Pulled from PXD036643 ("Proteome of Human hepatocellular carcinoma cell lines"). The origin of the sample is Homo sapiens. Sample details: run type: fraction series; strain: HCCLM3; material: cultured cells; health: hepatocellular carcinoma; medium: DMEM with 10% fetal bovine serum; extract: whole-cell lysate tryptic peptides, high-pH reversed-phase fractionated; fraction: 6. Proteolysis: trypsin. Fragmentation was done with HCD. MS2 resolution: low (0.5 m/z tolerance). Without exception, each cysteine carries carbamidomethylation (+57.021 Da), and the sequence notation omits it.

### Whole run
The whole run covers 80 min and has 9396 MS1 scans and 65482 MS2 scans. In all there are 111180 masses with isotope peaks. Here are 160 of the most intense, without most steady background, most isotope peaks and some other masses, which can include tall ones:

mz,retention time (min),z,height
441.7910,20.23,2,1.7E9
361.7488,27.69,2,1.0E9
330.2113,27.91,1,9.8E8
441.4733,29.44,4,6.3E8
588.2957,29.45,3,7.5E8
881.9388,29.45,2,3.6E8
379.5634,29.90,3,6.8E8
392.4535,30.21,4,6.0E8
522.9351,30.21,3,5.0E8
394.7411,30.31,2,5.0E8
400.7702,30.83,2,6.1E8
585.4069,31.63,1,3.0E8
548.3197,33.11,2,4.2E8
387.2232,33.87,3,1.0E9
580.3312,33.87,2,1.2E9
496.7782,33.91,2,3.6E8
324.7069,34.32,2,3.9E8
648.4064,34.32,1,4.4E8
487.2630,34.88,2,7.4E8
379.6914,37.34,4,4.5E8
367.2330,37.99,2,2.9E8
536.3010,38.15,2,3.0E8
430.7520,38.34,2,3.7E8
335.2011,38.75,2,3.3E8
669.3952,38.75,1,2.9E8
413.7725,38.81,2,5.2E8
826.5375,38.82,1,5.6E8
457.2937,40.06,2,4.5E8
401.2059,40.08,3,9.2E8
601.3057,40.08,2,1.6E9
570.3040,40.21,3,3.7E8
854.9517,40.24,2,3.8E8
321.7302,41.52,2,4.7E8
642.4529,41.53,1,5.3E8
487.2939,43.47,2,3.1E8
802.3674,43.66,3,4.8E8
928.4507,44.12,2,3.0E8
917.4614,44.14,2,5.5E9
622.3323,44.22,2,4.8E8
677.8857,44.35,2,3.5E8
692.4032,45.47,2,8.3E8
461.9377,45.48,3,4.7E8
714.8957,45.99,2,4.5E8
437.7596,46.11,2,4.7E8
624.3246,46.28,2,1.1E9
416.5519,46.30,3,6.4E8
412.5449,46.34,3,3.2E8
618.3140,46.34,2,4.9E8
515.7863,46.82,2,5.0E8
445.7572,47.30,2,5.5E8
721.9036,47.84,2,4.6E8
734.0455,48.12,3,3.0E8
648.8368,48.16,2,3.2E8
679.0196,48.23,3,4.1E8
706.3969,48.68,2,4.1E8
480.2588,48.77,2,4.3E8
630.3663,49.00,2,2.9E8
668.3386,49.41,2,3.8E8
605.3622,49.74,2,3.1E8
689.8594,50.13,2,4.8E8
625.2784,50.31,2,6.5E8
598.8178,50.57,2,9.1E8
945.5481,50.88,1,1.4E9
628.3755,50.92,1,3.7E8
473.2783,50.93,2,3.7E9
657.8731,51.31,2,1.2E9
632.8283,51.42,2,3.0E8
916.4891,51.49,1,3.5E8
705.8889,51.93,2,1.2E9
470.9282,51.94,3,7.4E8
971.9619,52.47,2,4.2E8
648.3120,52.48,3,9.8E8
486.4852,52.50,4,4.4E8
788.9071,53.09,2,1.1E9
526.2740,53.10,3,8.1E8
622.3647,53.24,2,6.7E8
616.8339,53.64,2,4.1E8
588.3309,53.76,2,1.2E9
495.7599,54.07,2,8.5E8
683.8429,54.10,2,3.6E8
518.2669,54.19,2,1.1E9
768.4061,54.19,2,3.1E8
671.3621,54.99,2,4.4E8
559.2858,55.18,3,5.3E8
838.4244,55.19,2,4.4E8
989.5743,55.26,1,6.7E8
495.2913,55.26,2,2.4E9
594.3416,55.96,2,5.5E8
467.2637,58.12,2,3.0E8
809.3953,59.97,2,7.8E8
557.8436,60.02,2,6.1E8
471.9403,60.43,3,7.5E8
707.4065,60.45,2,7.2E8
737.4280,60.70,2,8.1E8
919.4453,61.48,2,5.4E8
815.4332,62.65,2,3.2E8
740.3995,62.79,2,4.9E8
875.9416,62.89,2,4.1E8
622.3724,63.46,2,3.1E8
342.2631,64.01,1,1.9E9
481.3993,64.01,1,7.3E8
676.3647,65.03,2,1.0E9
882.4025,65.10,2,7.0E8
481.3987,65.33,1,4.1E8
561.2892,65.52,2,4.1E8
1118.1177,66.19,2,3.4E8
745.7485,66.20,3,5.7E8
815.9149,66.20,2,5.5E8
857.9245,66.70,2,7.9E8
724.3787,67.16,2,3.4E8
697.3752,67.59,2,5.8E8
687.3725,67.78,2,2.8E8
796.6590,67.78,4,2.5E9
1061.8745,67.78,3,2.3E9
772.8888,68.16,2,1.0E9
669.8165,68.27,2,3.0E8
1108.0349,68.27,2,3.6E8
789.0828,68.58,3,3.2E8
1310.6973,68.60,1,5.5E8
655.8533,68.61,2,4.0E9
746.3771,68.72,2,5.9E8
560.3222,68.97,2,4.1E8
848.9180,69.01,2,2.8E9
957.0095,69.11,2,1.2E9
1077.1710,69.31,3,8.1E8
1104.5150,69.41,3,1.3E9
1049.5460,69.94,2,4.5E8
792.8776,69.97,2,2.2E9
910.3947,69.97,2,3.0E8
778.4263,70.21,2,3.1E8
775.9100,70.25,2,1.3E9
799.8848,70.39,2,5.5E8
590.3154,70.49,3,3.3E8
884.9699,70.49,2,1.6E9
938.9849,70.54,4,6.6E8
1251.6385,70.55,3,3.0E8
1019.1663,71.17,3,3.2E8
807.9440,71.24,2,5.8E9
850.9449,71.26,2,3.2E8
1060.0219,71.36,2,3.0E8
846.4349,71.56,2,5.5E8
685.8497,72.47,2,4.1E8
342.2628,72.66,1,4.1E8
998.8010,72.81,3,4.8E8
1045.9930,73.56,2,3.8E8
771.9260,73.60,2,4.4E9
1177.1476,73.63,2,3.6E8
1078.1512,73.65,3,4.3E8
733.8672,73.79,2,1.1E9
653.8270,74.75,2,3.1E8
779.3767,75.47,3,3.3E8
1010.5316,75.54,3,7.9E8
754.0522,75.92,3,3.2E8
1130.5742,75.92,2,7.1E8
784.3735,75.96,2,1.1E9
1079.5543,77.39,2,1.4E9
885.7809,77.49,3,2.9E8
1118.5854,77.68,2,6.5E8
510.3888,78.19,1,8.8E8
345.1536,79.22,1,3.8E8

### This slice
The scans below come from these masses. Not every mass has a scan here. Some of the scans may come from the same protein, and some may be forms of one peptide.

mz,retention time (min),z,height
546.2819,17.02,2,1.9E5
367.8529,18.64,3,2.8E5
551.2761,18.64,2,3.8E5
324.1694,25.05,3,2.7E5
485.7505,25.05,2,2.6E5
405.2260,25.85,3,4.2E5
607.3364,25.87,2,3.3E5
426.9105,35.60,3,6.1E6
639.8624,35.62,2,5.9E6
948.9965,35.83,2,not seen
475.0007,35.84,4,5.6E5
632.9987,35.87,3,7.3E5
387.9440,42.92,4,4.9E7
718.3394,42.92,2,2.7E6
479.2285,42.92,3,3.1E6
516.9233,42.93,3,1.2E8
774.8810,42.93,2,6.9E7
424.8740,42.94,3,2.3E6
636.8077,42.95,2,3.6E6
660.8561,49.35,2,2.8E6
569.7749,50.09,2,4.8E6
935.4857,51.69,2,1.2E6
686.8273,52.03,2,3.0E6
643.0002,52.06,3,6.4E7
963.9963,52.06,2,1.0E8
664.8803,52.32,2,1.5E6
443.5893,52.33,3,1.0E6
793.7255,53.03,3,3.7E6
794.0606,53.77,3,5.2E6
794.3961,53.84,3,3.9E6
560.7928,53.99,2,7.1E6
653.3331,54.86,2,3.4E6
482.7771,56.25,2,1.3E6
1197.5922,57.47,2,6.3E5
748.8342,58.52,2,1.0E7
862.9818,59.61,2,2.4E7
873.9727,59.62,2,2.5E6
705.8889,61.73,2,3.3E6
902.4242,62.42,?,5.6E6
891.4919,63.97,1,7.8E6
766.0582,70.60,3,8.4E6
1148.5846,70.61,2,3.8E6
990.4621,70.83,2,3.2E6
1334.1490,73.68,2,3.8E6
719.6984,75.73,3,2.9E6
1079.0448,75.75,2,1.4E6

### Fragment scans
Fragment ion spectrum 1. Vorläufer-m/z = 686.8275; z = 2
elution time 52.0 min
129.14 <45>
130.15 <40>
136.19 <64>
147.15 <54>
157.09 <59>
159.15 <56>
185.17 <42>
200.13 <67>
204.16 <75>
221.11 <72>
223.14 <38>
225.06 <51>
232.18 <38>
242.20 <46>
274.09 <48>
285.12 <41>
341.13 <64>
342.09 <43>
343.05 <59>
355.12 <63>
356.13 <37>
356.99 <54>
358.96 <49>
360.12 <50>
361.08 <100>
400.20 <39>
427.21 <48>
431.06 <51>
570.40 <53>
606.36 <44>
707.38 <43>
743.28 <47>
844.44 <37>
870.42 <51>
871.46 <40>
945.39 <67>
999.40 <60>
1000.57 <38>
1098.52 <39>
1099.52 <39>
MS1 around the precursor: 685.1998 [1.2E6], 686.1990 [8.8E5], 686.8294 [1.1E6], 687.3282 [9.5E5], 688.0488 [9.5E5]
Peak labels: 147.15: y1+ | 204.16: y2+ | 606.36: y6+ | 743.28: y7+ | 844.44: y8+ | 945.39: y9+ | 185.17: b2+ | 242.20: b3+ | 129.14: y1-H2O+ | 157.09: a2+ | 159.15: imm(W)
Candidate: SPGWTTHSISDGK
Certainty: 0.99

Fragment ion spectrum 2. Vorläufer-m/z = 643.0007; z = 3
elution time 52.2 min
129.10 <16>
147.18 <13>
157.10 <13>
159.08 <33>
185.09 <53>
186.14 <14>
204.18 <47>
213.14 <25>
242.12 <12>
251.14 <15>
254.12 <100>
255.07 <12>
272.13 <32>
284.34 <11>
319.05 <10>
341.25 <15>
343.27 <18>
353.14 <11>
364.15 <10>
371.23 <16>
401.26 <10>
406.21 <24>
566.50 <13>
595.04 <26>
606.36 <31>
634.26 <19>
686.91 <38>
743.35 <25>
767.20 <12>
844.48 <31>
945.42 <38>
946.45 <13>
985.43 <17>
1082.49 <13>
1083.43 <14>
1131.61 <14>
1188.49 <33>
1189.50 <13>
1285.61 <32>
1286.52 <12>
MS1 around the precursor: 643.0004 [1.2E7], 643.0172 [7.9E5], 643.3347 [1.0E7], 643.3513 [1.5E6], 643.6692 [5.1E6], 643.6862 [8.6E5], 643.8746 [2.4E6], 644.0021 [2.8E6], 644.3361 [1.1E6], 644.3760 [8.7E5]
Compared with scan 1, the neutral mass is about 554.34 Da heavier. The two peak together, so the shorter may have broken off the longer in the ion source. Shared peaks include scan 1's y1+, y2+, y6+, y7+, y8+ and y9+.
Peak labels: 147.18: y1+ | 204.18: y2+ | 319.05: y3+ | 406.21: y4+ | 606.36: y6+ | 743.35: y7+ | 844.48: y8+ | 945.42: y9+ | 1131.61: y10+ | 566.50: y10++ | 1188.49: y11+ | 595.04: y11++ | 1285.61: y12+ | 686.91: y13++ | 272.13: b3+ | 371.23: b4+ | 1083.43: b11+ | 129.10: y1-H2O+ | 634.26: y12-H2O++ | 254.12: b3-H2O+ | 353.14: b4-H2O+ | 343.27: a4+ | 946.45: y9+ isotope | 1189.50: y11+ isotope | 1286.52: y12+ isotope
Candidate: GTIVLASPGWTTHSISDGK
Certainty: 0.99

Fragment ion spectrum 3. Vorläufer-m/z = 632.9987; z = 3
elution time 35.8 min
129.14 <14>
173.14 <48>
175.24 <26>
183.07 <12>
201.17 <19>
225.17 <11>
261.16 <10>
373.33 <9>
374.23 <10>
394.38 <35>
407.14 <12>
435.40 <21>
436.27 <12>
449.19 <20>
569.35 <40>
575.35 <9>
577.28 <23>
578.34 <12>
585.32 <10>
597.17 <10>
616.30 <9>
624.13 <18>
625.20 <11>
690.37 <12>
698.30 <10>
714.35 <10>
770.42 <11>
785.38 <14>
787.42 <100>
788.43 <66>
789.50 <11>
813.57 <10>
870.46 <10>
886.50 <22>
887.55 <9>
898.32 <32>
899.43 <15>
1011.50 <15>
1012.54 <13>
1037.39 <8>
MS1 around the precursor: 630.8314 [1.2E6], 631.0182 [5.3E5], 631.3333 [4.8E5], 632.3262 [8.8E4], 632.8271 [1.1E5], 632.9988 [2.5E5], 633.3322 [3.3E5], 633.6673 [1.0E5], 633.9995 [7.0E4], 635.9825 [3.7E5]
Peak labels: 175.24: y1+ | 449.19: y3+ | 225.17: y3++ | 577.28: y4+ | 690.37: y5+ | 787.42: y6+ | 394.38: y6++ | 886.50: y7+ | 201.17: b2+ | 785.38: b7+ | 898.32: b8+ | 1011.50: b9+ | 770.42: y6-NH3+ | 183.07: b2-H2O+ | 173.14: a2+ | 788.43: y6+ isotope | 887.55: y7+ isotope | 899.43: b8+ isotope
Candidate: SLTEGHCLIVPLQHHR
Certainty: 0.99

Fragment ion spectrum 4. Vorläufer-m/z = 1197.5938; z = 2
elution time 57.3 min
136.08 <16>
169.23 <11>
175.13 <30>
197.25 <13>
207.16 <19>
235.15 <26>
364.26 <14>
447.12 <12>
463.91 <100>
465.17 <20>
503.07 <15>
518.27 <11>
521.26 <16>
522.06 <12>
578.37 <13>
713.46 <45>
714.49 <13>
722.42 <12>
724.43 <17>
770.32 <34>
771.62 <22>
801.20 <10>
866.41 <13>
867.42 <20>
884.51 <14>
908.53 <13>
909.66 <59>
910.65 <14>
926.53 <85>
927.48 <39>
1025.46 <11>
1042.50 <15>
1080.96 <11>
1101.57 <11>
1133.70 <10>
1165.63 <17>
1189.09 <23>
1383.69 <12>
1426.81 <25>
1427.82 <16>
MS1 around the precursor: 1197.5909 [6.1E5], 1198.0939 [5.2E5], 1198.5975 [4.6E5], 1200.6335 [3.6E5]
Peak labels: 175.13: y1+ | 713.46: y7+ | 926.53: y9+ | 722.42: y14++ | 235.15: b2+ | 364.26: b3+ | 465.17: b4+ | 724.43: b7+ | 1025.46: b21++ | 908.53: y9-H2O+ | 1426.81: y14-NH3+ | 447.12: b4-H2O+ | 578.37: b5-H2O+ | 207.16: a2+ | 136.08: imm(Y) | 714.49: y7+ isotope | 927.48: y9+ isotope | 1427.82: y14-NH3+ isotope
Candidate: AYETMAGAGVPFSAN[+0.9840]GRPLASGIR
Certainty: 0.90

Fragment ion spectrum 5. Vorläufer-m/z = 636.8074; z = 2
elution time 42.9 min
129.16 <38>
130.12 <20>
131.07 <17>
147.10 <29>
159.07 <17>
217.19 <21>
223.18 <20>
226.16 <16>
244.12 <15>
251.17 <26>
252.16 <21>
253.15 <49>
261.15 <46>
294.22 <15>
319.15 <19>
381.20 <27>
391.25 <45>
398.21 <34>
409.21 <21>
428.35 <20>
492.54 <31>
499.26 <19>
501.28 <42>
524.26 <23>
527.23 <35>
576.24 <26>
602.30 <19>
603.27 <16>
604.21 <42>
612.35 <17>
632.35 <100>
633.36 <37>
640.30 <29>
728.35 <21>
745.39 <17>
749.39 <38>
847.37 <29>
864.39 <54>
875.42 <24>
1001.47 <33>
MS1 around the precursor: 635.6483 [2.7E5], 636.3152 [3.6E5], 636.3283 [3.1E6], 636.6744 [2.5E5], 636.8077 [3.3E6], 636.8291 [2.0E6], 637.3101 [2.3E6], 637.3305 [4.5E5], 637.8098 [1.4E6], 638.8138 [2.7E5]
Peak labels: 147.10: y1+ | 261.15: y2+ | 398.21: y3+ | 602.30: y5+ | 749.39: y6+ | 864.39: y7+ | 1001.47: y8+ | 501.28: y8++ | 159.07: b2+ | 409.21: b4+ | 524.26: b5+ | 728.35: b7+ | 875.42: b8+ | 129.16: y1-H2O+ | 527.23: y4-H2O+ | 391.25: b4-H2O+ | 244.12: a3+ or y2-NH3+ | 381.20: a4+ or y3-NH3+ | 847.37: y7-NH3+ or a8+
Candidate: SAIHDFGFHNK
Certainty: 0.99

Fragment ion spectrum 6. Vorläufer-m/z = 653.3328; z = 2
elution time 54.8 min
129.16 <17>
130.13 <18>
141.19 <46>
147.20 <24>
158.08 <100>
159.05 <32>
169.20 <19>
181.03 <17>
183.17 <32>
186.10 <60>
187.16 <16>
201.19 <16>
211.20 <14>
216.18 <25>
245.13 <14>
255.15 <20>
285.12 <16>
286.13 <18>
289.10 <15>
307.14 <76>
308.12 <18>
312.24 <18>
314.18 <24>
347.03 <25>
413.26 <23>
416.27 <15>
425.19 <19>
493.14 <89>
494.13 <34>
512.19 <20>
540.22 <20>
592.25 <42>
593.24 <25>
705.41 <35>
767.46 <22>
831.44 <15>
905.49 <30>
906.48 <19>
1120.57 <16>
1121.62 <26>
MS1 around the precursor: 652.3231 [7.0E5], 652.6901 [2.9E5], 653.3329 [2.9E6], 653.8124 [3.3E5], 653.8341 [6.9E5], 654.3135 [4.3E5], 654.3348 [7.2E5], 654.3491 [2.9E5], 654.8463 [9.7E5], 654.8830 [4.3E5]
Peak labels: 147.20: y1+ | 307.14: y2+ | 493.14: y3+ | 592.25: y4+ | 705.41: y5+ | 905.49: y7+ | 1120.57: y9+ | 186.10: b2+ | 129.16: y1-H2O+ | 130.13: y1-NH3+ | 289.10: y2-H2O+ | 169.20: b2-NH3+ | 255.15: b3-H2O+ | 158.08: a2+ | 245.13: a3+ | 159.05: imm(W) | 494.13: y3+ isotope | 906.48: y7+ isotope
Candidate: NASQSLLVWCK
Certainty: 0.99

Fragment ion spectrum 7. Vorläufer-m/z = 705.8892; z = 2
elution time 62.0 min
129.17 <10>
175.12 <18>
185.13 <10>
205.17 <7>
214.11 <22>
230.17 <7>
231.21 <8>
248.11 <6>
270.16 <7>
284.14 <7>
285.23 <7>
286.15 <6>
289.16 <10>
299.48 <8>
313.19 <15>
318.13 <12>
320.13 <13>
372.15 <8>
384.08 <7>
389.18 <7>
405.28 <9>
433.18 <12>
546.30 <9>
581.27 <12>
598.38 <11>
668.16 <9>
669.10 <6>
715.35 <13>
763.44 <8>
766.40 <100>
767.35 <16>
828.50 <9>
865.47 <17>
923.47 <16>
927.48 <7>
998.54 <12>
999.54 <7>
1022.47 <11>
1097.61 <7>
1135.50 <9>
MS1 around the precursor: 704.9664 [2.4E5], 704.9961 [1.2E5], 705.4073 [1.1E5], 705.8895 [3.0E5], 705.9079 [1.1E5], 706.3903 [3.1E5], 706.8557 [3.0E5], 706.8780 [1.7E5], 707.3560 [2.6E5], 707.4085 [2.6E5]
Peak labels: 175.12: y1+ | 598.38: y6+ | 766.40: y8+ | 865.47: y9+ | 433.18: b4+ | 546.30: b5+ | 1135.50: b12+ | 581.27: y6-NH3+ | 405.28: a4+ | 767.35: y8+ isotope
Candidate: LDFGLVPAPPAGTR
Certainty: 0.99

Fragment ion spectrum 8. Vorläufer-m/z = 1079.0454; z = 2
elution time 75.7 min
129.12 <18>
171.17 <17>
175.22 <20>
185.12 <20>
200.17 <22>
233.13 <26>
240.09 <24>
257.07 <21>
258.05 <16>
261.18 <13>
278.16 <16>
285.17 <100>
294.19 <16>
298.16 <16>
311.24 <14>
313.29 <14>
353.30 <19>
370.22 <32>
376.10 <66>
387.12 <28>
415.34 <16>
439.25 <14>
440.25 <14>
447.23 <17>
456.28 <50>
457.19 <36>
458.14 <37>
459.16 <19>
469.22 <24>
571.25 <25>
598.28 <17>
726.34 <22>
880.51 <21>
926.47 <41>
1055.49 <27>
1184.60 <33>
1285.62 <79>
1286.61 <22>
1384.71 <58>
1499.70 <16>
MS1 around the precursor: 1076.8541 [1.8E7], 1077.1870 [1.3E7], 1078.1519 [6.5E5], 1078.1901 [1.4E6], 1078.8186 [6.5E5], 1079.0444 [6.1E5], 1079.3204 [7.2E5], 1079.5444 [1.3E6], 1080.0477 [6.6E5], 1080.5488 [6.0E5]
Peak labels: 175.22: y1+ | 469.22: y3+ | 598.28: y4+ | 726.34: y5+ | 926.47: y7+ | 1055.49: y8+ | 1184.60: y9+ | 1285.62: y10+ | 1384.71: y11+ | 1499.70: y12+ | 880.51: y14++ | 171.17: b2+ | 285.17: b3+ | 257.07: a3+ | 370.22: a4+ | 1286.61: y10+ isotope
Candidate: LGNLPYDVTEESIKEFFR
Certainty: 0.99

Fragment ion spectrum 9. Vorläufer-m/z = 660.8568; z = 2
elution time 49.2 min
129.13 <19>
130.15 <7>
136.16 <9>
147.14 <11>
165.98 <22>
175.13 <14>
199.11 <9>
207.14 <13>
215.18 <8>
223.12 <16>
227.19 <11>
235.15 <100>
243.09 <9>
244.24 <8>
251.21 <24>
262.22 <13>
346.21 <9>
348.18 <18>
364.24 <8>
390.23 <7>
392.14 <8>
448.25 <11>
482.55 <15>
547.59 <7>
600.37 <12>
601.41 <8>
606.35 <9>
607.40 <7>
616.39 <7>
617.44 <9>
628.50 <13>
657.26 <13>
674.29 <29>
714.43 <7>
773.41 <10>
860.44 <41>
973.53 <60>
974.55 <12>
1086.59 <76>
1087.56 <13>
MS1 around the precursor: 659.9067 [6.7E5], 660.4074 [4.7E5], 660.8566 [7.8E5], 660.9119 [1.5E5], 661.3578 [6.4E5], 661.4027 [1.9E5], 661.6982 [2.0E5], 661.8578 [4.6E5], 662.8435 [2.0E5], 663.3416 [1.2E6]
Peak labels: 175.13: y1+ | 448.25: y3+ | 674.29: y5+ | 773.41: y6+ | 860.44: y7+ | 973.53: y8+ | 1086.59: y9+ | 235.15: b2+ | 348.18: b3+ | 657.26: y5-NH3+ | 207.14: a2+ | 974.55: y8+ isotope | 1087.56: y9+ isotope
Candidate: PHLLSVPELCR
Certainty: 0.99

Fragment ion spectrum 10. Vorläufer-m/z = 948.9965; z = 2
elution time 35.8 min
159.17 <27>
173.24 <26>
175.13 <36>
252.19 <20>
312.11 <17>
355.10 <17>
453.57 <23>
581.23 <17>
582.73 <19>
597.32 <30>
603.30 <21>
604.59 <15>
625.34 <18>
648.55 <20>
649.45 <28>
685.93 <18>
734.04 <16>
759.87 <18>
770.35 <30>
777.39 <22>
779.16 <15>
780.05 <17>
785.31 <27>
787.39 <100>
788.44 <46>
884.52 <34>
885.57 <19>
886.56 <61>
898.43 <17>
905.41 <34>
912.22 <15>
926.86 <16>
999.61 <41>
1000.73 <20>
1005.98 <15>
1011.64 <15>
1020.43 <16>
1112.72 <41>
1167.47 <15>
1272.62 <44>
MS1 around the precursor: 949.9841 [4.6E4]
The same neutral mass as scan 3, at another charge and at about the same time. Recurring here: that scan's b7+, b8+, b9+, y1+, y6+ and y7+.
Peak labels: 175.13: y1+ | 312.11: y2+ | 787.39: y6+ | 886.56: y7+ | 999.61: y8+ | 1112.72: y9+ | 1272.62: y10+ | 734.04: y12++ | 905.41: y15++ | 625.34: b6+ | 785.31: b7+ | 898.43: b8+ | 1011.64: b9+ | 604.59: b11++ | 770.35: y6-NH3+ | 173.24: a2+ | 597.32: a6+ | 788.44: y6+ isotope | 1000.73: y8+ isotope
Candidate: SLTEGHCLIVPLQHHR
Certainty: 0.99

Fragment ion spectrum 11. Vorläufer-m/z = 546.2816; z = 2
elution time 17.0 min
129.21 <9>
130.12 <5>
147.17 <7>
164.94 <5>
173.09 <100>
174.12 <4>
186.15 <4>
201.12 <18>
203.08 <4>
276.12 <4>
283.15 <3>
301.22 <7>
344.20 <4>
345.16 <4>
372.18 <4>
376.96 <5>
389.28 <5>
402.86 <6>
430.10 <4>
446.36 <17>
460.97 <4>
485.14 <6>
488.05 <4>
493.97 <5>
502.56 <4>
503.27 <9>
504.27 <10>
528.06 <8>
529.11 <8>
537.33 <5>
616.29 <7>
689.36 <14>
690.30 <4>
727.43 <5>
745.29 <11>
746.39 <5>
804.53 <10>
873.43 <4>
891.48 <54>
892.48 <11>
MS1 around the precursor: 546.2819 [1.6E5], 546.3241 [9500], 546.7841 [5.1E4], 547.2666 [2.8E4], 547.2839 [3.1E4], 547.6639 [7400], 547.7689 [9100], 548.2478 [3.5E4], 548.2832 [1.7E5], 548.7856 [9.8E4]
Peak labels: 147.17: y1+ | 276.12: y2+ | 389.28: y3+ | 504.27: y4+ | 689.36: y6+ | 804.53: y7+ | 402.86: y7++ | 891.48: y8+ | 446.36: y8++ | 201.12: b2+ | 129.21: y1-H2O+ | 372.18: y3-NH3+ | 873.43: y8-H2O+ | 173.09: a2+ | 537.33: p-H2O++ | 690.30: y6+ isotope | 892.48: y8+ isotope
Candidate: SISDGKDLEK
Certainty: 0.99

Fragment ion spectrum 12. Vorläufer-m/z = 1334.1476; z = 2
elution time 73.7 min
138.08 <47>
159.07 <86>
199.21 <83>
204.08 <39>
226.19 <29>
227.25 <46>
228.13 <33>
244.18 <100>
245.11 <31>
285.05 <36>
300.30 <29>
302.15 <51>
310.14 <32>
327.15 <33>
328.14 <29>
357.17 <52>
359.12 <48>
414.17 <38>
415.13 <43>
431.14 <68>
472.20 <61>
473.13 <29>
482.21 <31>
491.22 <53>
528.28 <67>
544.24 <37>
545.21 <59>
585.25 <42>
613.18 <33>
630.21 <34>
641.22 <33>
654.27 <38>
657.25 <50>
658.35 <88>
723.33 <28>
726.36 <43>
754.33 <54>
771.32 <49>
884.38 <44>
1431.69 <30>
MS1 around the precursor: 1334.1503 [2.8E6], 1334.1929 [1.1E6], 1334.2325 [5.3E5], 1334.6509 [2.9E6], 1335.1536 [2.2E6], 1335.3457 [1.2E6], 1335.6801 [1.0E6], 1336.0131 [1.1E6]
Peak labels: 244.18: y2+ | 357.17: y3+ | 227.25: b2+ | 528.28: b4+ | 657.25: b5+ | 771.32: b6+ | 884.38: b7+ | 226.19: y2-H2O+ | 754.33: b6-NH3+ | 199.21: a2+ | 159.07: imm(W)
Candidate: IIWDENIVPTEYYSGEGCLALPK
Certainty: 0.90

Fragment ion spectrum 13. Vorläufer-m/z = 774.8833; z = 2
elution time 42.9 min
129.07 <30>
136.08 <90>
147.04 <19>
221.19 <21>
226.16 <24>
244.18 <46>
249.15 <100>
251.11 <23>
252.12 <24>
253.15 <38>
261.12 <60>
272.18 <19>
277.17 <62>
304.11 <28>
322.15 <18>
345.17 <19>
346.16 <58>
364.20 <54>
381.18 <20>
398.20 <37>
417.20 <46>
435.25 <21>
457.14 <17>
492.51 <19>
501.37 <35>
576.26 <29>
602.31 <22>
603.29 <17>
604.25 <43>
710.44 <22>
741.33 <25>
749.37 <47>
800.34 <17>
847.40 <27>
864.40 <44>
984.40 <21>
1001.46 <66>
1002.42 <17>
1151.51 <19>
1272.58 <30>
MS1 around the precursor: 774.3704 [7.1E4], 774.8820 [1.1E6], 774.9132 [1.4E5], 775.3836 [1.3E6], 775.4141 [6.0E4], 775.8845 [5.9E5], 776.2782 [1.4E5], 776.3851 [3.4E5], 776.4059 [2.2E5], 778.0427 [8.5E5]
Relative to scan 5, the neutral mass is about 276.15 Da heavier. The two peak together, so the shorter may have broken off the longer in the ion source. Recurring here: scan 5's y1+, y2+, y3+, y5+, y6+, y7+, y8+ and y8++. Moved by the same mass: that scan's b2+ to 435.25 (b4+ here), b5+ to 800.34 (b7+ here), b8+ to 1151.51 (b10+ here).
Peak labels: 147.04: y1+ | 261.12: y2+ | 398.20: y3+ | 602.31: y5+ | 749.37: y6+ | 864.40: y7+ | 1001.46: y8+ | 501.37: y8++ | 1272.58: y11+ | 277.17: b2+ | 364.20: b3+ | 435.25: b4+ | 800.34: b7+ | 1151.51: b10+ | 576.26: b10++ | 129.07: y1-H2O+ | 381.18: y3-NH3+ | 847.40: y7-NH3+ | 984.40: y8-NH3+ | 346.16: b3-H2O+ | 417.20: b4-H2O+ | 249.15: a2+ | 136.08: imm(Y) | 1002.42: y8+ isotope
Candidate: LYSAIHDFGFHNK
Certainty: 0.99

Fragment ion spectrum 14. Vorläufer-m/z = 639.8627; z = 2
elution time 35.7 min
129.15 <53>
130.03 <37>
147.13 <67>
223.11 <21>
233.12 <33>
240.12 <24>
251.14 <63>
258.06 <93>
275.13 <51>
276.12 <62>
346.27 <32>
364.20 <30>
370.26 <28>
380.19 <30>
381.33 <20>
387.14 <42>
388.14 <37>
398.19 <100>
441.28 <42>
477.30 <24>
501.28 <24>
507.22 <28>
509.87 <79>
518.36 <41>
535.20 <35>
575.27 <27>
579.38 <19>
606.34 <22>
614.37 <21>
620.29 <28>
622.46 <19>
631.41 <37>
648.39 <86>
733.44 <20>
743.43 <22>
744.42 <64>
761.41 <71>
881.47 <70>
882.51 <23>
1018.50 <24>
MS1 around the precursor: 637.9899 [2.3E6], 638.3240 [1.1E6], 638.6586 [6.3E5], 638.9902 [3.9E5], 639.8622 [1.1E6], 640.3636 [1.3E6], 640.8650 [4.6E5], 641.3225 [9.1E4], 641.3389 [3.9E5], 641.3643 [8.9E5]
Peak labels: 147.13: y1+ | 276.12: y2+ | 518.36: y4+ | 744.42: y6+ | 881.47: y7+ | 441.28: y7++ | 1018.50: y8+ | 509.87: y8++ | 398.19: b3+ | 535.20: b4+ | 648.39: b5+ | 761.41: b6+ | 129.15: y1-H2O+ | 614.37: y5-NH3+ | 380.19: b3-H2O+ | 743.43: b6-H2O+ | 233.12: a2+ | 370.26: a3+ | 507.22: a4+ | 733.44: a6+ | 882.51: y7+ isotope
Candidate: FLHHLIIEEK
Certainty: 0.99

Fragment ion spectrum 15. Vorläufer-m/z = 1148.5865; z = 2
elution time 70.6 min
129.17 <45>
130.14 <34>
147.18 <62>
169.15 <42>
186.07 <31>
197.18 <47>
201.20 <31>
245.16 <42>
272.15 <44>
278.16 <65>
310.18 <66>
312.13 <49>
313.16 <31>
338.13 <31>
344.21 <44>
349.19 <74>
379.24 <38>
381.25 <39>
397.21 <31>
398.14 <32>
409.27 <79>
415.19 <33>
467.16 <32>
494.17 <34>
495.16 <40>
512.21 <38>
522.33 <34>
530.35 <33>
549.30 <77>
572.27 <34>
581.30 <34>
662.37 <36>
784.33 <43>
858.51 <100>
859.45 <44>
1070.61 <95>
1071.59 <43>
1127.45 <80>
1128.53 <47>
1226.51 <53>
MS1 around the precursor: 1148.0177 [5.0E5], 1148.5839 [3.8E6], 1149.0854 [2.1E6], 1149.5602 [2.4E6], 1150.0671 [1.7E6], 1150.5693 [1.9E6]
Peak labels: 147.18: y1+ | 278.16: y2+ | 349.19: y3+ | 549.30: y5+ | 662.37: y6+ | 858.51: y8+ | 1070.61: y10+ | 186.07: b2+ | 530.35: b6+ | 1127.45: b11+ | 1226.51: b12+ | 129.17: y1-H2O+ | 312.13: b4-H2O+ | 512.21: b6-H2O+ | 245.16: a3+ | 415.19: a5+ | 859.45: y8+ isotope | 1071.59: y10+ isotope | 1128.53: b11+ isotope
Candidate: ANSGLSMESIHVPDPVISIAMK
Certainty: 0.90

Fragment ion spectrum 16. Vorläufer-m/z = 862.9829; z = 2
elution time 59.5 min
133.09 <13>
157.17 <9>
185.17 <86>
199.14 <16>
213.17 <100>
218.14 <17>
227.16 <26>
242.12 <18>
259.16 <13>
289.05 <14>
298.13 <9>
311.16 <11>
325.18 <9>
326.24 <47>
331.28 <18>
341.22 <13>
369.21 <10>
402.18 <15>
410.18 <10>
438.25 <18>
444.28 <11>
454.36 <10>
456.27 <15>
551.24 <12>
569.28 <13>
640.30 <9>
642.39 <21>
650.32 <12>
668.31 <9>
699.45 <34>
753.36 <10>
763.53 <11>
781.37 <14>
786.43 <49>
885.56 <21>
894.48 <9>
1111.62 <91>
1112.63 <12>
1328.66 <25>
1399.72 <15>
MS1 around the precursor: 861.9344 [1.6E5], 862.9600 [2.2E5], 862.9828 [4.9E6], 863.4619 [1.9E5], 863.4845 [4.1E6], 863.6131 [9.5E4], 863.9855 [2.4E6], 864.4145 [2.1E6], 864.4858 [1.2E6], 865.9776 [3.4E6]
Peak labels: 218.14: y2+ | 331.28: y3+ | 444.28: y4+ | 642.39: y6+ | 699.45: y7+ | 786.43: y8+ | 885.56: y9+ | 1111.62: y11+ | 1328.66: y13+ | 1399.72: y14+ | 213.17: b2+ | 326.24: b3+ | 454.36: b5+ | 185.17: a2+ | 298.13: a3+ | 369.21: a4+ | 1112.63: y11+ isotope
Candidate: IVLAGCPEVSGPTLLAK
Certainty: 0.99

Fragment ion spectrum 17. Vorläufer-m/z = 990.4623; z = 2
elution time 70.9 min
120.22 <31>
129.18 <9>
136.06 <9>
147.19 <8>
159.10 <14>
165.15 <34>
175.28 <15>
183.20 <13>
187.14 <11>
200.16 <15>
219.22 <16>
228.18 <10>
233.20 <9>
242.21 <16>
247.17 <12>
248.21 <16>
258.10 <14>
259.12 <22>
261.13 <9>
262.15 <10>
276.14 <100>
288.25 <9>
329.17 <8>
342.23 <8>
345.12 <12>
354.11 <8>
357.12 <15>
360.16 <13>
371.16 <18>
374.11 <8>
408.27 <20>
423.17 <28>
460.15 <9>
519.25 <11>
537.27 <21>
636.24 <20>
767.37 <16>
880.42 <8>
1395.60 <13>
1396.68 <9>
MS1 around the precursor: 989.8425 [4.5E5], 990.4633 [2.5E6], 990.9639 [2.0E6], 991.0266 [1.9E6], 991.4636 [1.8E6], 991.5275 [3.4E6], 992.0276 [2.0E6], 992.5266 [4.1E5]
Peak labels: 147.19: y1+ | 408.27: y3+ | 537.27: y4+ | 636.24: y5+ | 767.37: y6+ | 880.42: y7+ | 276.14: b2+ | 423.17: b3+ | 129.18: y1-H2O+ | 519.25: y4-H2O+ | 258.10: b2-H2O+ | 259.12: b2-NH3+ | 248.21: y2+ or a2+ | 136.06: imm(Y)
Candidate: FQFVASYQELMVECTK
Certainty: 0.99

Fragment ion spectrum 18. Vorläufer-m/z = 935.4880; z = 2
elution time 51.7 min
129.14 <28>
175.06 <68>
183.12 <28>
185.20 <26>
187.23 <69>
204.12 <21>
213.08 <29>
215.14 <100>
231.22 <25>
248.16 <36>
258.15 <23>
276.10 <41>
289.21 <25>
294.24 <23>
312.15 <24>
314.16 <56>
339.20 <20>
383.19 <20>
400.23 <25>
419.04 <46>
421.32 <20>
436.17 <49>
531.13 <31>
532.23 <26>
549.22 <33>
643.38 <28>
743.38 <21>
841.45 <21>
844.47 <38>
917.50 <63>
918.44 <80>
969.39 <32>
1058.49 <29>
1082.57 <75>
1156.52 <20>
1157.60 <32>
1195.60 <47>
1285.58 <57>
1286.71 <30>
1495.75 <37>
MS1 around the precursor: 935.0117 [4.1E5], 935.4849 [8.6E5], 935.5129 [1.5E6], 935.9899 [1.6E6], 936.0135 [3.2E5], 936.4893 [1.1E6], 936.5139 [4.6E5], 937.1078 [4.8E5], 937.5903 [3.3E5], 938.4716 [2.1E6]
Against scan 2, this peptide measures about 57.02 Da lighter. Shared peaks include that scan's y2+, y7+, y8+ and y12+. Moved by the same mass: scan 2's b3+ to 215.14 (b2+ here), b4+ to 314.16 (b3+ here).
Peak labels: 204.12: y2+ | 743.38: y7+ | 844.47: y8+ | 1285.58: y12+ | 643.38: y12++ | 215.14: b2+ | 314.16: b3+ | 129.14: y1-H2O+ | 187.23: a2+ | 1286.71: y12+ isotope
Candidate: TIVLASPGWTTHSISDGK
Certainty: 0.85

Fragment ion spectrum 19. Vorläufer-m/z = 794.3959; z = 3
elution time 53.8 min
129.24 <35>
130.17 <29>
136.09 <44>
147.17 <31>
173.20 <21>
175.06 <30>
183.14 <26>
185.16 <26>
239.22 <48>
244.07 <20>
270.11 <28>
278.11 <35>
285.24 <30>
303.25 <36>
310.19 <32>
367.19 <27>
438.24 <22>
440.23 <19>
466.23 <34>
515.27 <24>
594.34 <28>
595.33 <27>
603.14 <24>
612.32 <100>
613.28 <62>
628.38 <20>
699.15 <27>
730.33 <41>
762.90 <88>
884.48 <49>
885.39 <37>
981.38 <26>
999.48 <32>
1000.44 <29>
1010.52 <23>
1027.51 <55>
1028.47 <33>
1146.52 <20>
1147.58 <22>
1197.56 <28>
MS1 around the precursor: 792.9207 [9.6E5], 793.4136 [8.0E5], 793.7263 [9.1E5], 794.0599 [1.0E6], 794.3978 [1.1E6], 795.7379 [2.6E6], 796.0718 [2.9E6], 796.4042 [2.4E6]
Peak labels: 147.17: y1+ | 303.25: y3+ | 515.27: y5+ | 612.32: y6+ | 884.48: y10+ | 999.48: y11+ | 1146.52: y12+ | 628.38: y18+++ | 981.38: b19++ | 285.24: y3-H2O+ | 594.34: y6-H2O+ | 183.14: b2-H2O+ | 270.11: b3-H2O+ | 367.19: b4-H2O+ | 173.20: a2+
Candidate: LSSPLHFVNTHFN[+0.9840]GAGSPPDGVK with an M+2 precursor
Certainty: 0.90

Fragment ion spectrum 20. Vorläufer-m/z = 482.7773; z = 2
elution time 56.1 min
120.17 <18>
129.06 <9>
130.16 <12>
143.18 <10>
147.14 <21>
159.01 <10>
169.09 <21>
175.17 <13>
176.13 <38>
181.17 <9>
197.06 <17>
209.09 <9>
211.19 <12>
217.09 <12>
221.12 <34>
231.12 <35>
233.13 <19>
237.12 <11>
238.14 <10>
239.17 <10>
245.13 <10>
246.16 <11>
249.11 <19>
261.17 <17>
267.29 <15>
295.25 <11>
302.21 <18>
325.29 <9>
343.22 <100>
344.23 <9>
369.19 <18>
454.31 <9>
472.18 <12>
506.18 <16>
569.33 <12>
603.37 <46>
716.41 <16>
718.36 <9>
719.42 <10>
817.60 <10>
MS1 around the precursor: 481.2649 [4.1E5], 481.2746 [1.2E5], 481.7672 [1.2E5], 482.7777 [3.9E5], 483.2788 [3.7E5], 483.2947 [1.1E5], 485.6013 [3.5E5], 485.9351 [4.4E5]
Peak labels: 147.14: y1+ | 246.16: y2+ | 343.22: y3+ | 506.18: y4+ | 603.37: y5+ | 302.21: y5++ | 716.41: y6+ | 817.60: y7+ | 249.11: b2+ | 719.42: b6+ | 129.06: y1-H2O+ | 325.29: y3-H2O+ | 231.12: b2-H2O+ | 221.12: a2+
Candidate: FTLPYPVK
Certainty: 0.99

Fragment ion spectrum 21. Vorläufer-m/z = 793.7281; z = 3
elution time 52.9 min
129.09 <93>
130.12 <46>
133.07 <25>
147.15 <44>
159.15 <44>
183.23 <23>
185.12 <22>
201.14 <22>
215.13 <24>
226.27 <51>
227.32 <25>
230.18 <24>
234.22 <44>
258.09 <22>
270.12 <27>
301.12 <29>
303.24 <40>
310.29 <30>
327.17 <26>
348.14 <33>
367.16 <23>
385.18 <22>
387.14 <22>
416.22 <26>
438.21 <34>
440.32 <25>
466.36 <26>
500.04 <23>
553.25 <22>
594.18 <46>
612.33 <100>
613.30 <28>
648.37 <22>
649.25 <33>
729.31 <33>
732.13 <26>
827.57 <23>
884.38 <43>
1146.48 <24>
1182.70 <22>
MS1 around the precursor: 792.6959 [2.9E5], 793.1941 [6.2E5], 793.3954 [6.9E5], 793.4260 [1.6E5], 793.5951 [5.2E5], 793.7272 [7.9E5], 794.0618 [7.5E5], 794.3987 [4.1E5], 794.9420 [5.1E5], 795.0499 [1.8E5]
Peak labels: 147.15: y1+ | 303.24: y3+ | 258.09: y5++ | 612.33: y6+ | 827.57: y9+ | 884.38: y10+ | 1146.48: y12+ | 201.14: b2+ | 385.18: b4+ | 129.09: y1-H2O+ | 183.23: b2-H2O+ | 270.12: b3-H2O+ | 367.16: b4-H2O+ | 613.30: y6+ isotope
Candidate: LSSPLHFVNTHFN[+0.9840]GAGSPPDGVK
Certainty: 0.85

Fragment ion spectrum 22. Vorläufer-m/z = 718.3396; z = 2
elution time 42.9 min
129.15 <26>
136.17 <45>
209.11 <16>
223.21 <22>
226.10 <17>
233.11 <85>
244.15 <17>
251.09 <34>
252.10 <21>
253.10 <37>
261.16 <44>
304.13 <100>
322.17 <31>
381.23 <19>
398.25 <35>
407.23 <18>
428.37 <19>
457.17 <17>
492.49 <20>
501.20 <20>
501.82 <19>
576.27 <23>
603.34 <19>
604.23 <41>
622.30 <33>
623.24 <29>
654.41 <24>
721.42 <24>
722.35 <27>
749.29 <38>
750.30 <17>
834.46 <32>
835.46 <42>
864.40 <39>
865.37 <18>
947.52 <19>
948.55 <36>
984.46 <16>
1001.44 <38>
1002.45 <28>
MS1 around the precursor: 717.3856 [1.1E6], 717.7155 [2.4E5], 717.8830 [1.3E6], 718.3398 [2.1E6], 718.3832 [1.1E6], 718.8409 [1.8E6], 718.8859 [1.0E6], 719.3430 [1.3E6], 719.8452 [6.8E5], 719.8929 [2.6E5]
Compared with scan 13, this peptide measures about 113.09 Da lighter. The two peak together, so the shorter may have broken off the longer in the ion source. Recurring here: that scan's y2+, y3+, y6+, y7+, y8+ and y8++. Moved by the same mass: that scan's b3+ to 251.09 (b2+ here), b4+ to 322.17 (b3+ here).
Peak labels: 261.16: y2+ | 398.25: y3+ | 749.29: y6+ | 864.40: y7+ | 1001.44: y8+ | 501.20: y8++ | 251.09: b2+ | 322.17: b3+ | 834.46: b7+ | 129.15: y1-H2O+ | 244.15: y2-NH3+ | 381.23: y3-NH3+ | 984.46: y8-NH3+ | 233.11: b2-H2O+ | 304.13: b3-H2O+ | 223.21: a2+ | 407.23: a4+ | 750.30: y6+ isotope | 865.37: y7+ isotope | 1002.45: y8+ isotope
Candidate: YSAIHDFGFHNK
Certainty: 0.99

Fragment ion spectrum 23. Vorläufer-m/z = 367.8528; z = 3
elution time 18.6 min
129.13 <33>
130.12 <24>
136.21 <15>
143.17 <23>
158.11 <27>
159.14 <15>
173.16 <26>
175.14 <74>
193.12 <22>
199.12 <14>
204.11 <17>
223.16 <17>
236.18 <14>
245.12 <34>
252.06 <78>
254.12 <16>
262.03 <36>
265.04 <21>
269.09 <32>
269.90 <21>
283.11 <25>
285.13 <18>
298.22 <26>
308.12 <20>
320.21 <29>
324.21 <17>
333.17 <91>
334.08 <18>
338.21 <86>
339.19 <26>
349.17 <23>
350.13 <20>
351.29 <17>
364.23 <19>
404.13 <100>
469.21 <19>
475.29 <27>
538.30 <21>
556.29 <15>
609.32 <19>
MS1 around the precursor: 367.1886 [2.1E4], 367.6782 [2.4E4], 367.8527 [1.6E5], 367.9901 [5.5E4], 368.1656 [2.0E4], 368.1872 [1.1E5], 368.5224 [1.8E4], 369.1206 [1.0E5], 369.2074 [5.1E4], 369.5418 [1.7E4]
Peak labels: 175.14: y1+ | 262.03: y2+ | 333.17: y3+ | 404.13: y4+ | 475.29: y5+ | 338.21: b3+ | 469.21: b4+ | 556.29: b5+ | 158.11: y1-NH3+ | 245.12: y2-NH3+ | 320.21: b3-H2O+ | 609.32: b6-H2O+ | 173.16: a2+
Candidate: SLHMSAAAASR
Certainty: 0.99

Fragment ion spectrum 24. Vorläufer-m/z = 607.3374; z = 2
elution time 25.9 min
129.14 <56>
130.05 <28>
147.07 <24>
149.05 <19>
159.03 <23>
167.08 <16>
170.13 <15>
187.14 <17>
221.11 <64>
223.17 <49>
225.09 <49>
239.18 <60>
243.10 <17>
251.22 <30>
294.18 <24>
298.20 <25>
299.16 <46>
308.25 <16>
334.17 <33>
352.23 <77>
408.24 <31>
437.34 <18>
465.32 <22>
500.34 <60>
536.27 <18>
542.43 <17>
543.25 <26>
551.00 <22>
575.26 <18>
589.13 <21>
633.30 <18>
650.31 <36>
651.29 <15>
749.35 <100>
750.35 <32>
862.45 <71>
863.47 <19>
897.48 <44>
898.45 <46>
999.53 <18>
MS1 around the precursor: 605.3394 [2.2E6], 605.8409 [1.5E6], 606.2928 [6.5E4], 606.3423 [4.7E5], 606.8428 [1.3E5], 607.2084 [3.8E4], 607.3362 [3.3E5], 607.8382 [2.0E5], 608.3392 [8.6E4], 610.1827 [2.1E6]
Peak labels: 147.07: y1+ | 294.18: y2+ | 408.24: y3+ | 536.27: y4+ | 650.31: y5+ | 749.35: y6+ | 862.45: y7+ | 999.53: y8+ | 500.34: y8++ | 551.00: y9++ | 352.23: b3+ | 465.32: b4+ | 129.14: y1-H2O+ | 633.30: y5-NH3+ | 334.17: b3-H2O+ | 187.14: a2+ | 437.34: a4+ | 651.29: y5+ isotope | 750.35: y6+ isotope | 863.47: y7+ isotope
Candidate: ITHIVNQNFK
Certainty: 0.99

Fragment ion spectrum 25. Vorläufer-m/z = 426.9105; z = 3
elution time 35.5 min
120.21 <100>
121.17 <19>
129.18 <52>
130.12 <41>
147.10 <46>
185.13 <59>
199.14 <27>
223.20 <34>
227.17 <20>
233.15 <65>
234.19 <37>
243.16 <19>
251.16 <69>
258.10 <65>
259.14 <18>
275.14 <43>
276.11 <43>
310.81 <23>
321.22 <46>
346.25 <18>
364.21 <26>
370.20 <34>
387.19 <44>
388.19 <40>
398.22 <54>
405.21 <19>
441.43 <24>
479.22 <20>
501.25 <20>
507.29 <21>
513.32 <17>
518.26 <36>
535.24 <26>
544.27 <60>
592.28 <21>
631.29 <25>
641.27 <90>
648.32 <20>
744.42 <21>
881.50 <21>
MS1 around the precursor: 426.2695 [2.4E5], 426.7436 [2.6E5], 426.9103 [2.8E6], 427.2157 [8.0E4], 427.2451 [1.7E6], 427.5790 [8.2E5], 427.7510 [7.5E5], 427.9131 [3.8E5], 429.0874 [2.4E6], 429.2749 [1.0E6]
The same neutral mass as scan 14, at another charge and at about the same time. Shared peaks include scan 14's b4+, b5+, y1+, y2+, y4+, y6+, y7+ and y7++.
Peak labels: 147.10: y1+ | 276.11: y2+ | 405.21: y3+ | 518.26: y4+ | 631.29: y5+ | 744.42: y6+ | 881.50: y7+ | 441.43: y7++ | 398.22: b3+ | 535.24: b4+ | 648.32: b5+ | 129.18: y1-H2O+ | 243.16: b2-H2O+ | 233.15: a2+ | 370.20: a3+ | 507.29: a4+ | 364.21: y6-NH3++ or y6-H2O++
Candidate: FLHHLIIEEK
Certainty: 0.99

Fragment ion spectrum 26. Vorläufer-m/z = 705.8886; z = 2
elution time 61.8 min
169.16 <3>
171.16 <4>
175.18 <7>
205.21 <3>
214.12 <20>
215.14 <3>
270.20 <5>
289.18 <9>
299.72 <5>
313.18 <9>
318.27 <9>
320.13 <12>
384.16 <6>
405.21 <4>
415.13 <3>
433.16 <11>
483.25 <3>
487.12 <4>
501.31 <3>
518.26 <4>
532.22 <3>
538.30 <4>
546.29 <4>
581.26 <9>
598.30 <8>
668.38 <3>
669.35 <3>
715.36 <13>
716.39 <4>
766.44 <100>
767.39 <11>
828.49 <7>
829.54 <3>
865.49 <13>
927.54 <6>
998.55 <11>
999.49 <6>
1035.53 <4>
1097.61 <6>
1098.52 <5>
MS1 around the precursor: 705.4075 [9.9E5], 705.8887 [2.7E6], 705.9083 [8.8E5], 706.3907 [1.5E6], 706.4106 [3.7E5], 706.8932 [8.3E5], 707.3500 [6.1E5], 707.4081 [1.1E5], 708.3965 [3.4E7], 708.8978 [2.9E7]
Same precursor as scan 7 and at about the same time. Shared peaks include scan 7's b4+, b5+, y1+, y6+, y8+ and y9+.
Peak labels: 175.18: y1+ | 501.31: y5+ | 598.30: y6+ | 669.35: y7+ | 766.44: y8+ | 865.49: y9+ | 1035.53: y11+ | 433.16: b4+ | 546.29: b5+ | 483.25: y5-H2O+ | 581.26: y6-NH3+ | 415.13: b4-H2O+ | 405.21: a4+ | 767.39: y8+ isotope
Candidate: LDFGLVPAPPAGTR
Certainty: 0.99

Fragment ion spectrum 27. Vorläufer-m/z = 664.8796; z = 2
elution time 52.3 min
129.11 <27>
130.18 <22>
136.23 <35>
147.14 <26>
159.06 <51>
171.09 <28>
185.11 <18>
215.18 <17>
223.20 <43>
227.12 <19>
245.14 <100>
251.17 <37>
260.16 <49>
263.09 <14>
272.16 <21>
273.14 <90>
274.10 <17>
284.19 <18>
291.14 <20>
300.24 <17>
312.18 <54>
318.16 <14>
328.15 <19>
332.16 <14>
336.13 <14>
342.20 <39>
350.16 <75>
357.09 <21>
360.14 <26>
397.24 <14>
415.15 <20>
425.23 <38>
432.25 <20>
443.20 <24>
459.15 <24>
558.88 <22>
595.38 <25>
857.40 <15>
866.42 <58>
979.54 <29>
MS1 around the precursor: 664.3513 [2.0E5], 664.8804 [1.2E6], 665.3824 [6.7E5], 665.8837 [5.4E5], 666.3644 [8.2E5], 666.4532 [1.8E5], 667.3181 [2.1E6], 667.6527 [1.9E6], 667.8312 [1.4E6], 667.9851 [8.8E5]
Peak labels: 147.14: y1+ | 260.16: y2+ | 432.25: y4+ | 595.38: y5+ | 866.42: y8+ | 979.54: y9+ | 558.88: y10++ | 350.16: b3+ | 129.11: y1-H2O+ | 415.15: y4-NH3+ | 332.16: b3-H2O+ | 185.11: a2+ | 136.23: imm(Y)
Candidate: VLHIGTIYGDLK
Certainty: 0.99

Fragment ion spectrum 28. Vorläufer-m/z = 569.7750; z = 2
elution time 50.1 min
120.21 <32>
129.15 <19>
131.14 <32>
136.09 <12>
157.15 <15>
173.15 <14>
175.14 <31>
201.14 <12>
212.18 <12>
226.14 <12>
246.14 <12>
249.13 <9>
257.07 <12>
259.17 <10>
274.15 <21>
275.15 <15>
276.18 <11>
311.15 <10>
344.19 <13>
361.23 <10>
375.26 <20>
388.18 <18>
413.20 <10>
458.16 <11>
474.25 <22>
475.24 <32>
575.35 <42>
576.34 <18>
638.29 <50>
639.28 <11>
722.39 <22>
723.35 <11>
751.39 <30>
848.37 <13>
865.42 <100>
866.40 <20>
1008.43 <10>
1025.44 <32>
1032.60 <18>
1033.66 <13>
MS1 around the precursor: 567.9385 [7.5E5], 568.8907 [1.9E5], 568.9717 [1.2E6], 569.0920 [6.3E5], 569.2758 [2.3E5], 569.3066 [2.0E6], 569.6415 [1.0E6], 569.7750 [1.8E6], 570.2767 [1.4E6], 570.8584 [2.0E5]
Peak labels: 175.14: y1+ | 361.23: y2+ | 475.24: y3+ | 638.29: y4+ | 751.39: y5+ | 865.42: y6+ | 1025.44: y7+ | 274.15: b2+ | 388.18: b3+ | 157.15: y1-H2O+ | 344.19: y2-NH3+ | 458.16: y3-NH3+ | 848.37: y6-NH3+ | 1008.43: y7-NH3+ | 257.07: b2-NH3+ | 246.14: a2+ | 136.09: imm(Y) | 639.28: y4+ isotope | 866.40: y6+ isotope
Candidate: LCNLYNWR
Certainty: 0.99

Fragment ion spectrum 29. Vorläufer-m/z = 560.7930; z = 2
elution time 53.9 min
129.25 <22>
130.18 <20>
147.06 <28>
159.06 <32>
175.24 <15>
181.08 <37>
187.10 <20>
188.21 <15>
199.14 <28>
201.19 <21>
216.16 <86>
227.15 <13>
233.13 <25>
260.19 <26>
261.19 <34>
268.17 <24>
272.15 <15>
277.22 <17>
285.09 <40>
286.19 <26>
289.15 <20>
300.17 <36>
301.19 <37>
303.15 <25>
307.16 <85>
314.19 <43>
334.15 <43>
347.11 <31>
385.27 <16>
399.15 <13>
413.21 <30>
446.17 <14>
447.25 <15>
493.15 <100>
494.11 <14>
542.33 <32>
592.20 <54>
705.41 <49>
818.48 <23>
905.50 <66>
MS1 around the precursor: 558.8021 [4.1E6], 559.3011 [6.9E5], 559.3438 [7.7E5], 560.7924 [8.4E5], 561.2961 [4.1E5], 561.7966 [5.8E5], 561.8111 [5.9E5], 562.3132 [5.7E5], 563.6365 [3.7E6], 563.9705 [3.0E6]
Relative to scan 6, this peptide measures about 185.08 Da lighter. The peaks in common include that scan's y1+, y2+, y3+, y4+, y5+ and y7+.
Peak labels: 147.06: y1+ | 307.16: y2+ | 493.15: y3+ | 592.20: y4+ | 705.41: y5+ | 818.48: y6+ | 905.50: y7+ | 216.16: b2+ | 303.15: b3+ | 289.15: y2-H2O+ | 199.14: b2-NH3+ | 285.09: b3-H2O+ | 399.15: b4-NH3+ | 159.06: imm(W) | 494.11: y3+ isotope
Candidate: SQSLLVWCK
Certainty: 0.99

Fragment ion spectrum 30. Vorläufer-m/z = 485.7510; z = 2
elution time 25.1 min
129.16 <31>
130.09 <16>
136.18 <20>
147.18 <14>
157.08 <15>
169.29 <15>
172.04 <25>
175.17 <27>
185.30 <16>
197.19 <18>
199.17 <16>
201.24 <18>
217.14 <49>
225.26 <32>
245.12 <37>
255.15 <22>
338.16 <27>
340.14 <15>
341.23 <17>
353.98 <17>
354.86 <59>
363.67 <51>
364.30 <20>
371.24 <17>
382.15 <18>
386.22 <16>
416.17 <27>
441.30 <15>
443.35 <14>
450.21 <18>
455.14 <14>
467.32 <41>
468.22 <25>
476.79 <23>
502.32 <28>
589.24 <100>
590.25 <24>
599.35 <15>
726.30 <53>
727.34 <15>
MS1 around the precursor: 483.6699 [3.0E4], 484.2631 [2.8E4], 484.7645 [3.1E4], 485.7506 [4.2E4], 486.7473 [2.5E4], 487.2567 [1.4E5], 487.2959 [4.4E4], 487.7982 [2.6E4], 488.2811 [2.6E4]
Peak labels: 175.17: y1+ | 502.32: y4+ | 589.24: y5+ | 726.30: y6+ | 363.67: y6++ | 245.12: b2+ | 382.15: b3+ | 157.08: y1-H2O+ | 255.15: y2-NH3+ | 217.14: a2+ | 476.79: p-H2O++ | 590.25: y5+ isotope | 727.34: y6+ isotope
Candidate: MIHSVMPR
Certainty: 0.95

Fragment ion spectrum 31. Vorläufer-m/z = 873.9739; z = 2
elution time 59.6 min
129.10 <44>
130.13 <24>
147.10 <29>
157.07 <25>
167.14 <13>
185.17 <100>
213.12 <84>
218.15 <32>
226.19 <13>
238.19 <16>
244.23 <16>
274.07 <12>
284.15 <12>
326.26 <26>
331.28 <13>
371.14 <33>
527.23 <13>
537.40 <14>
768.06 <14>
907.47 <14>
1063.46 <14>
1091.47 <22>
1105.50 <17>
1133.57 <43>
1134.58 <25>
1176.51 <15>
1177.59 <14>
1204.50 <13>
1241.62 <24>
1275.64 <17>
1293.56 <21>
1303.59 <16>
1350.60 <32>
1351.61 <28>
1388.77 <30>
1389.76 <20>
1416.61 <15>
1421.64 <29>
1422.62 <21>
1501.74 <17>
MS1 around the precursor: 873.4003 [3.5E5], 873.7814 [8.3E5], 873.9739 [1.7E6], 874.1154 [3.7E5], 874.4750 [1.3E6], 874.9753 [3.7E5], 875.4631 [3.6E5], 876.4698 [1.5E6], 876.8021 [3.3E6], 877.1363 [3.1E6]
Against scan 16, this peptide measures about 21.98 Da heavier. The peaks in common include that scan's b2+, b3+, y2+ and y3+. Shifted by that mass: that scan's y11+ to 1133.57, y13+ to 1350.60, y14+ to 1421.64.
Peak labels: 147.10: y1+ | 218.15: y2+ | 331.28: y3+ | 1133.57: y11+ | 1293.56: y12+ | 1350.60: y13+ | 1421.64: y14+ | 768.06: y15++ | 213.12: b2+ | 326.26: b3+ | 1105.50: b11+ | 1303.59: b13+ | 1416.61: b14+ | 129.10: y1-H2O+ | 527.23: y5-H2O+ | 185.17: a2+ | 1501.74: a15+ | 1275.64: y12-H2O+ or a13+ | 1134.58: y11+ isotope | 1351.61: y13+ isotope | 1422.62: y14+ isotope
Candidate: IVLAGCPEVSGPTLLAK with a sodium ion in place of a proton (+21.982 Da); the site is not settled
Certainty: 0.90

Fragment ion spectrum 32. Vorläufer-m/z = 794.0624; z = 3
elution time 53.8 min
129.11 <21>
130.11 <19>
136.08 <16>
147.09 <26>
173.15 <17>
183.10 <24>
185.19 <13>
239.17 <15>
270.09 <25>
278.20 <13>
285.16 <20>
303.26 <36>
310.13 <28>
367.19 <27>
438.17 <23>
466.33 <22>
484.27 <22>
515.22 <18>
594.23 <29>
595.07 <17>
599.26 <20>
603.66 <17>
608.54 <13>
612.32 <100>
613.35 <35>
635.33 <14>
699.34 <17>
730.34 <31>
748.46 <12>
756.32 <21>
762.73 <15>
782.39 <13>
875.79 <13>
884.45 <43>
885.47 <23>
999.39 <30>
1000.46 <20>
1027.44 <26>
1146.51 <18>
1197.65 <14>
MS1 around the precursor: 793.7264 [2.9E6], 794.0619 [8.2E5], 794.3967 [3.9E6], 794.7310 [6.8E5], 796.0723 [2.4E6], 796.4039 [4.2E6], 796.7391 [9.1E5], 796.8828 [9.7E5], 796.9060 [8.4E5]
Peak labels: 147.09: y1+ | 303.26: y3+ | 515.22: y5+ | 612.32: y6+ | 699.34: y7+ | 756.32: y8+ | 884.45: y10+ | 999.39: y11+ | 1146.51: y12+ | 635.33: b6+ | 782.39: b7+ | 748.46: b13++ | 129.11: y1-H2O+ | 285.16: y3-H2O+ | 594.23: y6-H2O+ | 183.10: b2-H2O+ | 270.09: b3-H2O+ | 367.19: b4-H2O+ | 173.15: a2+ | 613.35: y6+ isotope | 885.47: y10+ isotope | 1000.46: y11+ isotope
Candidate: LSSPLHFVNTHFN[+0.9840]GAGSPPDGVK with an M+1 precursor
Certainty: 0.90

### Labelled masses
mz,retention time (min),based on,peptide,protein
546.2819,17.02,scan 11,SISDGKDLEK,PTGR1
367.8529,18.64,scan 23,SLHMSAAAASR,MTA2 (or a close relative)
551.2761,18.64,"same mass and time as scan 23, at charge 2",SLHMSAAAASR,MTA2 (or a close relative)
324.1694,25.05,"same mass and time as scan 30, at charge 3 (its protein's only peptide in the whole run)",MIHSVMPR,ADCY9 (rests on one peptide)
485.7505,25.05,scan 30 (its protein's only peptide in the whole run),MIHSVMPR,ADCY9 (rests on one peptide)
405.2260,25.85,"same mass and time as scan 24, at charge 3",ITHIVNQNFK,SMC4
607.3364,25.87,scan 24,ITHIVNQNFK,SMC4
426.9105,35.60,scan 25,FLHHLIIEEK,SMCHD1
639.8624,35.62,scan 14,FLHHLIIEEK,SMCHD1
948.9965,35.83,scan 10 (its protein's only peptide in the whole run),SLTEGHCLIVPLQHHR,CWF19L2 (rests on one peptide)
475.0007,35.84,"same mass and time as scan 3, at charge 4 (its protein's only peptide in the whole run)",SLTEGHCLIVPLQHHR,CWF19L2 (rests on one peptide)
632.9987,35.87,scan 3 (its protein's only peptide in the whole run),SLTEGHCLIVPLQHHR,CWF19L2 (rests on one peptide)
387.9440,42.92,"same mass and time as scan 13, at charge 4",LYSAIHDFGFHNK,ANXA10
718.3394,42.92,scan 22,YSAIHDFGFHNK,ANXA10
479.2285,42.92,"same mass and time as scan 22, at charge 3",YSAIHDFGFHNK,ANXA10
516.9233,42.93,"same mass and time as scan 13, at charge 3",LYSAIHDFGFHNK,ANXA10
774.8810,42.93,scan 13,LYSAIHDFGFHNK,ANXA10
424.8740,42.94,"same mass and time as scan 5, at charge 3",SAIHDFGFHNK,ANXA10
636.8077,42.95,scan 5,SAIHDFGFHNK,ANXA10
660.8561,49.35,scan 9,PHLLSVPELCR,RETREG2
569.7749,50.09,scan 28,LCNLYNWR,AQR
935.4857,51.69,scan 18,TIVLASPGWTTHSISDGK,PTGR1
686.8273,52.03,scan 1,SPGWTTHSISDGK,PTGR1
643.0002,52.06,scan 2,GTIVLASPGWTTHSISDGK,PTGR1
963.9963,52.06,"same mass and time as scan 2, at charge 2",GTIVLASPGWTTHSISDGK,PTGR1
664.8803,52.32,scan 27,VLHIGTIYGDLK,AARS1
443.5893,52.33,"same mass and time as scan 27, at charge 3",VLHIGTIYGDLK,AARS1
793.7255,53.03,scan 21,LSSPLHFVNTHFN[+0.9840]GAGSPPDGVK,RETREG2
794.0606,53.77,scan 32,LSSPLHFVNTHFN[+0.9840]GAGSPPDGVK with an M+1 precursor,RETREG2
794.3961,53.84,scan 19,LSSPLHFVNTHFN[+0.9840]GAGSPPDGVK with an M+2 precursor,RETREG2
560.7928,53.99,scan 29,SQSLLVWCK,EHBP1
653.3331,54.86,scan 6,NASQSLLVWCK,EHBP1
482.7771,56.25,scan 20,FTLPYPVK,HACD3
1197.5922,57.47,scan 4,AYETMAGAGVPFSAN[+0.9840]GRPLASGIR,MTA2
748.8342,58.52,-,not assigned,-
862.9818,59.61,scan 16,IVLAGCPEVSGPTLLAK,L3HYPDH
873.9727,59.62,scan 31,"IVLAGCPEVSGPTLLAK, carrying a sodium ion in place of a proton (+21.982 Da) at an undetermined site",L3HYPDH
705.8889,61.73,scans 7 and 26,LDFGLVPAPPAGTR,L3HYPDH
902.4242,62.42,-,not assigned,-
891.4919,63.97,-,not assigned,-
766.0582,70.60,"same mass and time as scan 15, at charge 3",ANSGLSMESIHVPDPVISIAMK,GFM1
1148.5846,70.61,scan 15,ANSGLSMESIHVPDPVISIAMK,GFM1
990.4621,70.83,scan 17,FQFVASYQELMVECTK,EHBP1
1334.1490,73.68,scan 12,IIWDENIVPTEYYSGEGCLALPK,AQR
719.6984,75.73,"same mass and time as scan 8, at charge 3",LGNLPYDVTEESIKEFFR,EIF4B
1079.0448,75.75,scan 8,LGNLPYDVTEESIKEFFR,EIF4B

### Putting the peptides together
- Scans 1, 2, 11 and 18: 4 peptides of Prostaglandin reductase 1 (PTGR1, Q14914). These scans cover residues 82-104 of its 329 residues.
- Scans 4 and 23: 2 peptides of Metastasis-associated protein MTA2 (MTA2, O94776). These scans cover residues 217-227 and 561-584 of its 668 residues. 1 of the peptides could also come from a close relative.
- Scans 5, 13 and 22: 3 peptides of Annexin A10 (ANXA10, Q9UJ72). These scans cover residues 256-268 of its 324 residues.
- Scans 6, 17 and 29: 3 peptides of EH domain-binding protein 1 (EHBP1, Q8NDI1). These scans cover residues 18-33 and 444-454 of its 1231 residues.
- Scans 7, 16, 26 and 31: 2 peptides of Trans-3-hydroxy-L-proline dehydratase (L3HYPDH, Q96EM0). These scans cover residues 34-50 and 116-129 of its 354 residues.
- Scans 9, 19, 21 and 32: 2 peptides of Reticulophagy regulator 2 (RETREG2, Q8NC44). These scans cover residues 149-159 and 401-423 of its 543 residues.
- Scans 12 and 28: 2 peptides of RNA helicase aquarius (AQR, O60306). These scans cover residues 432-454 and 1143-1150 of its 1485 residues.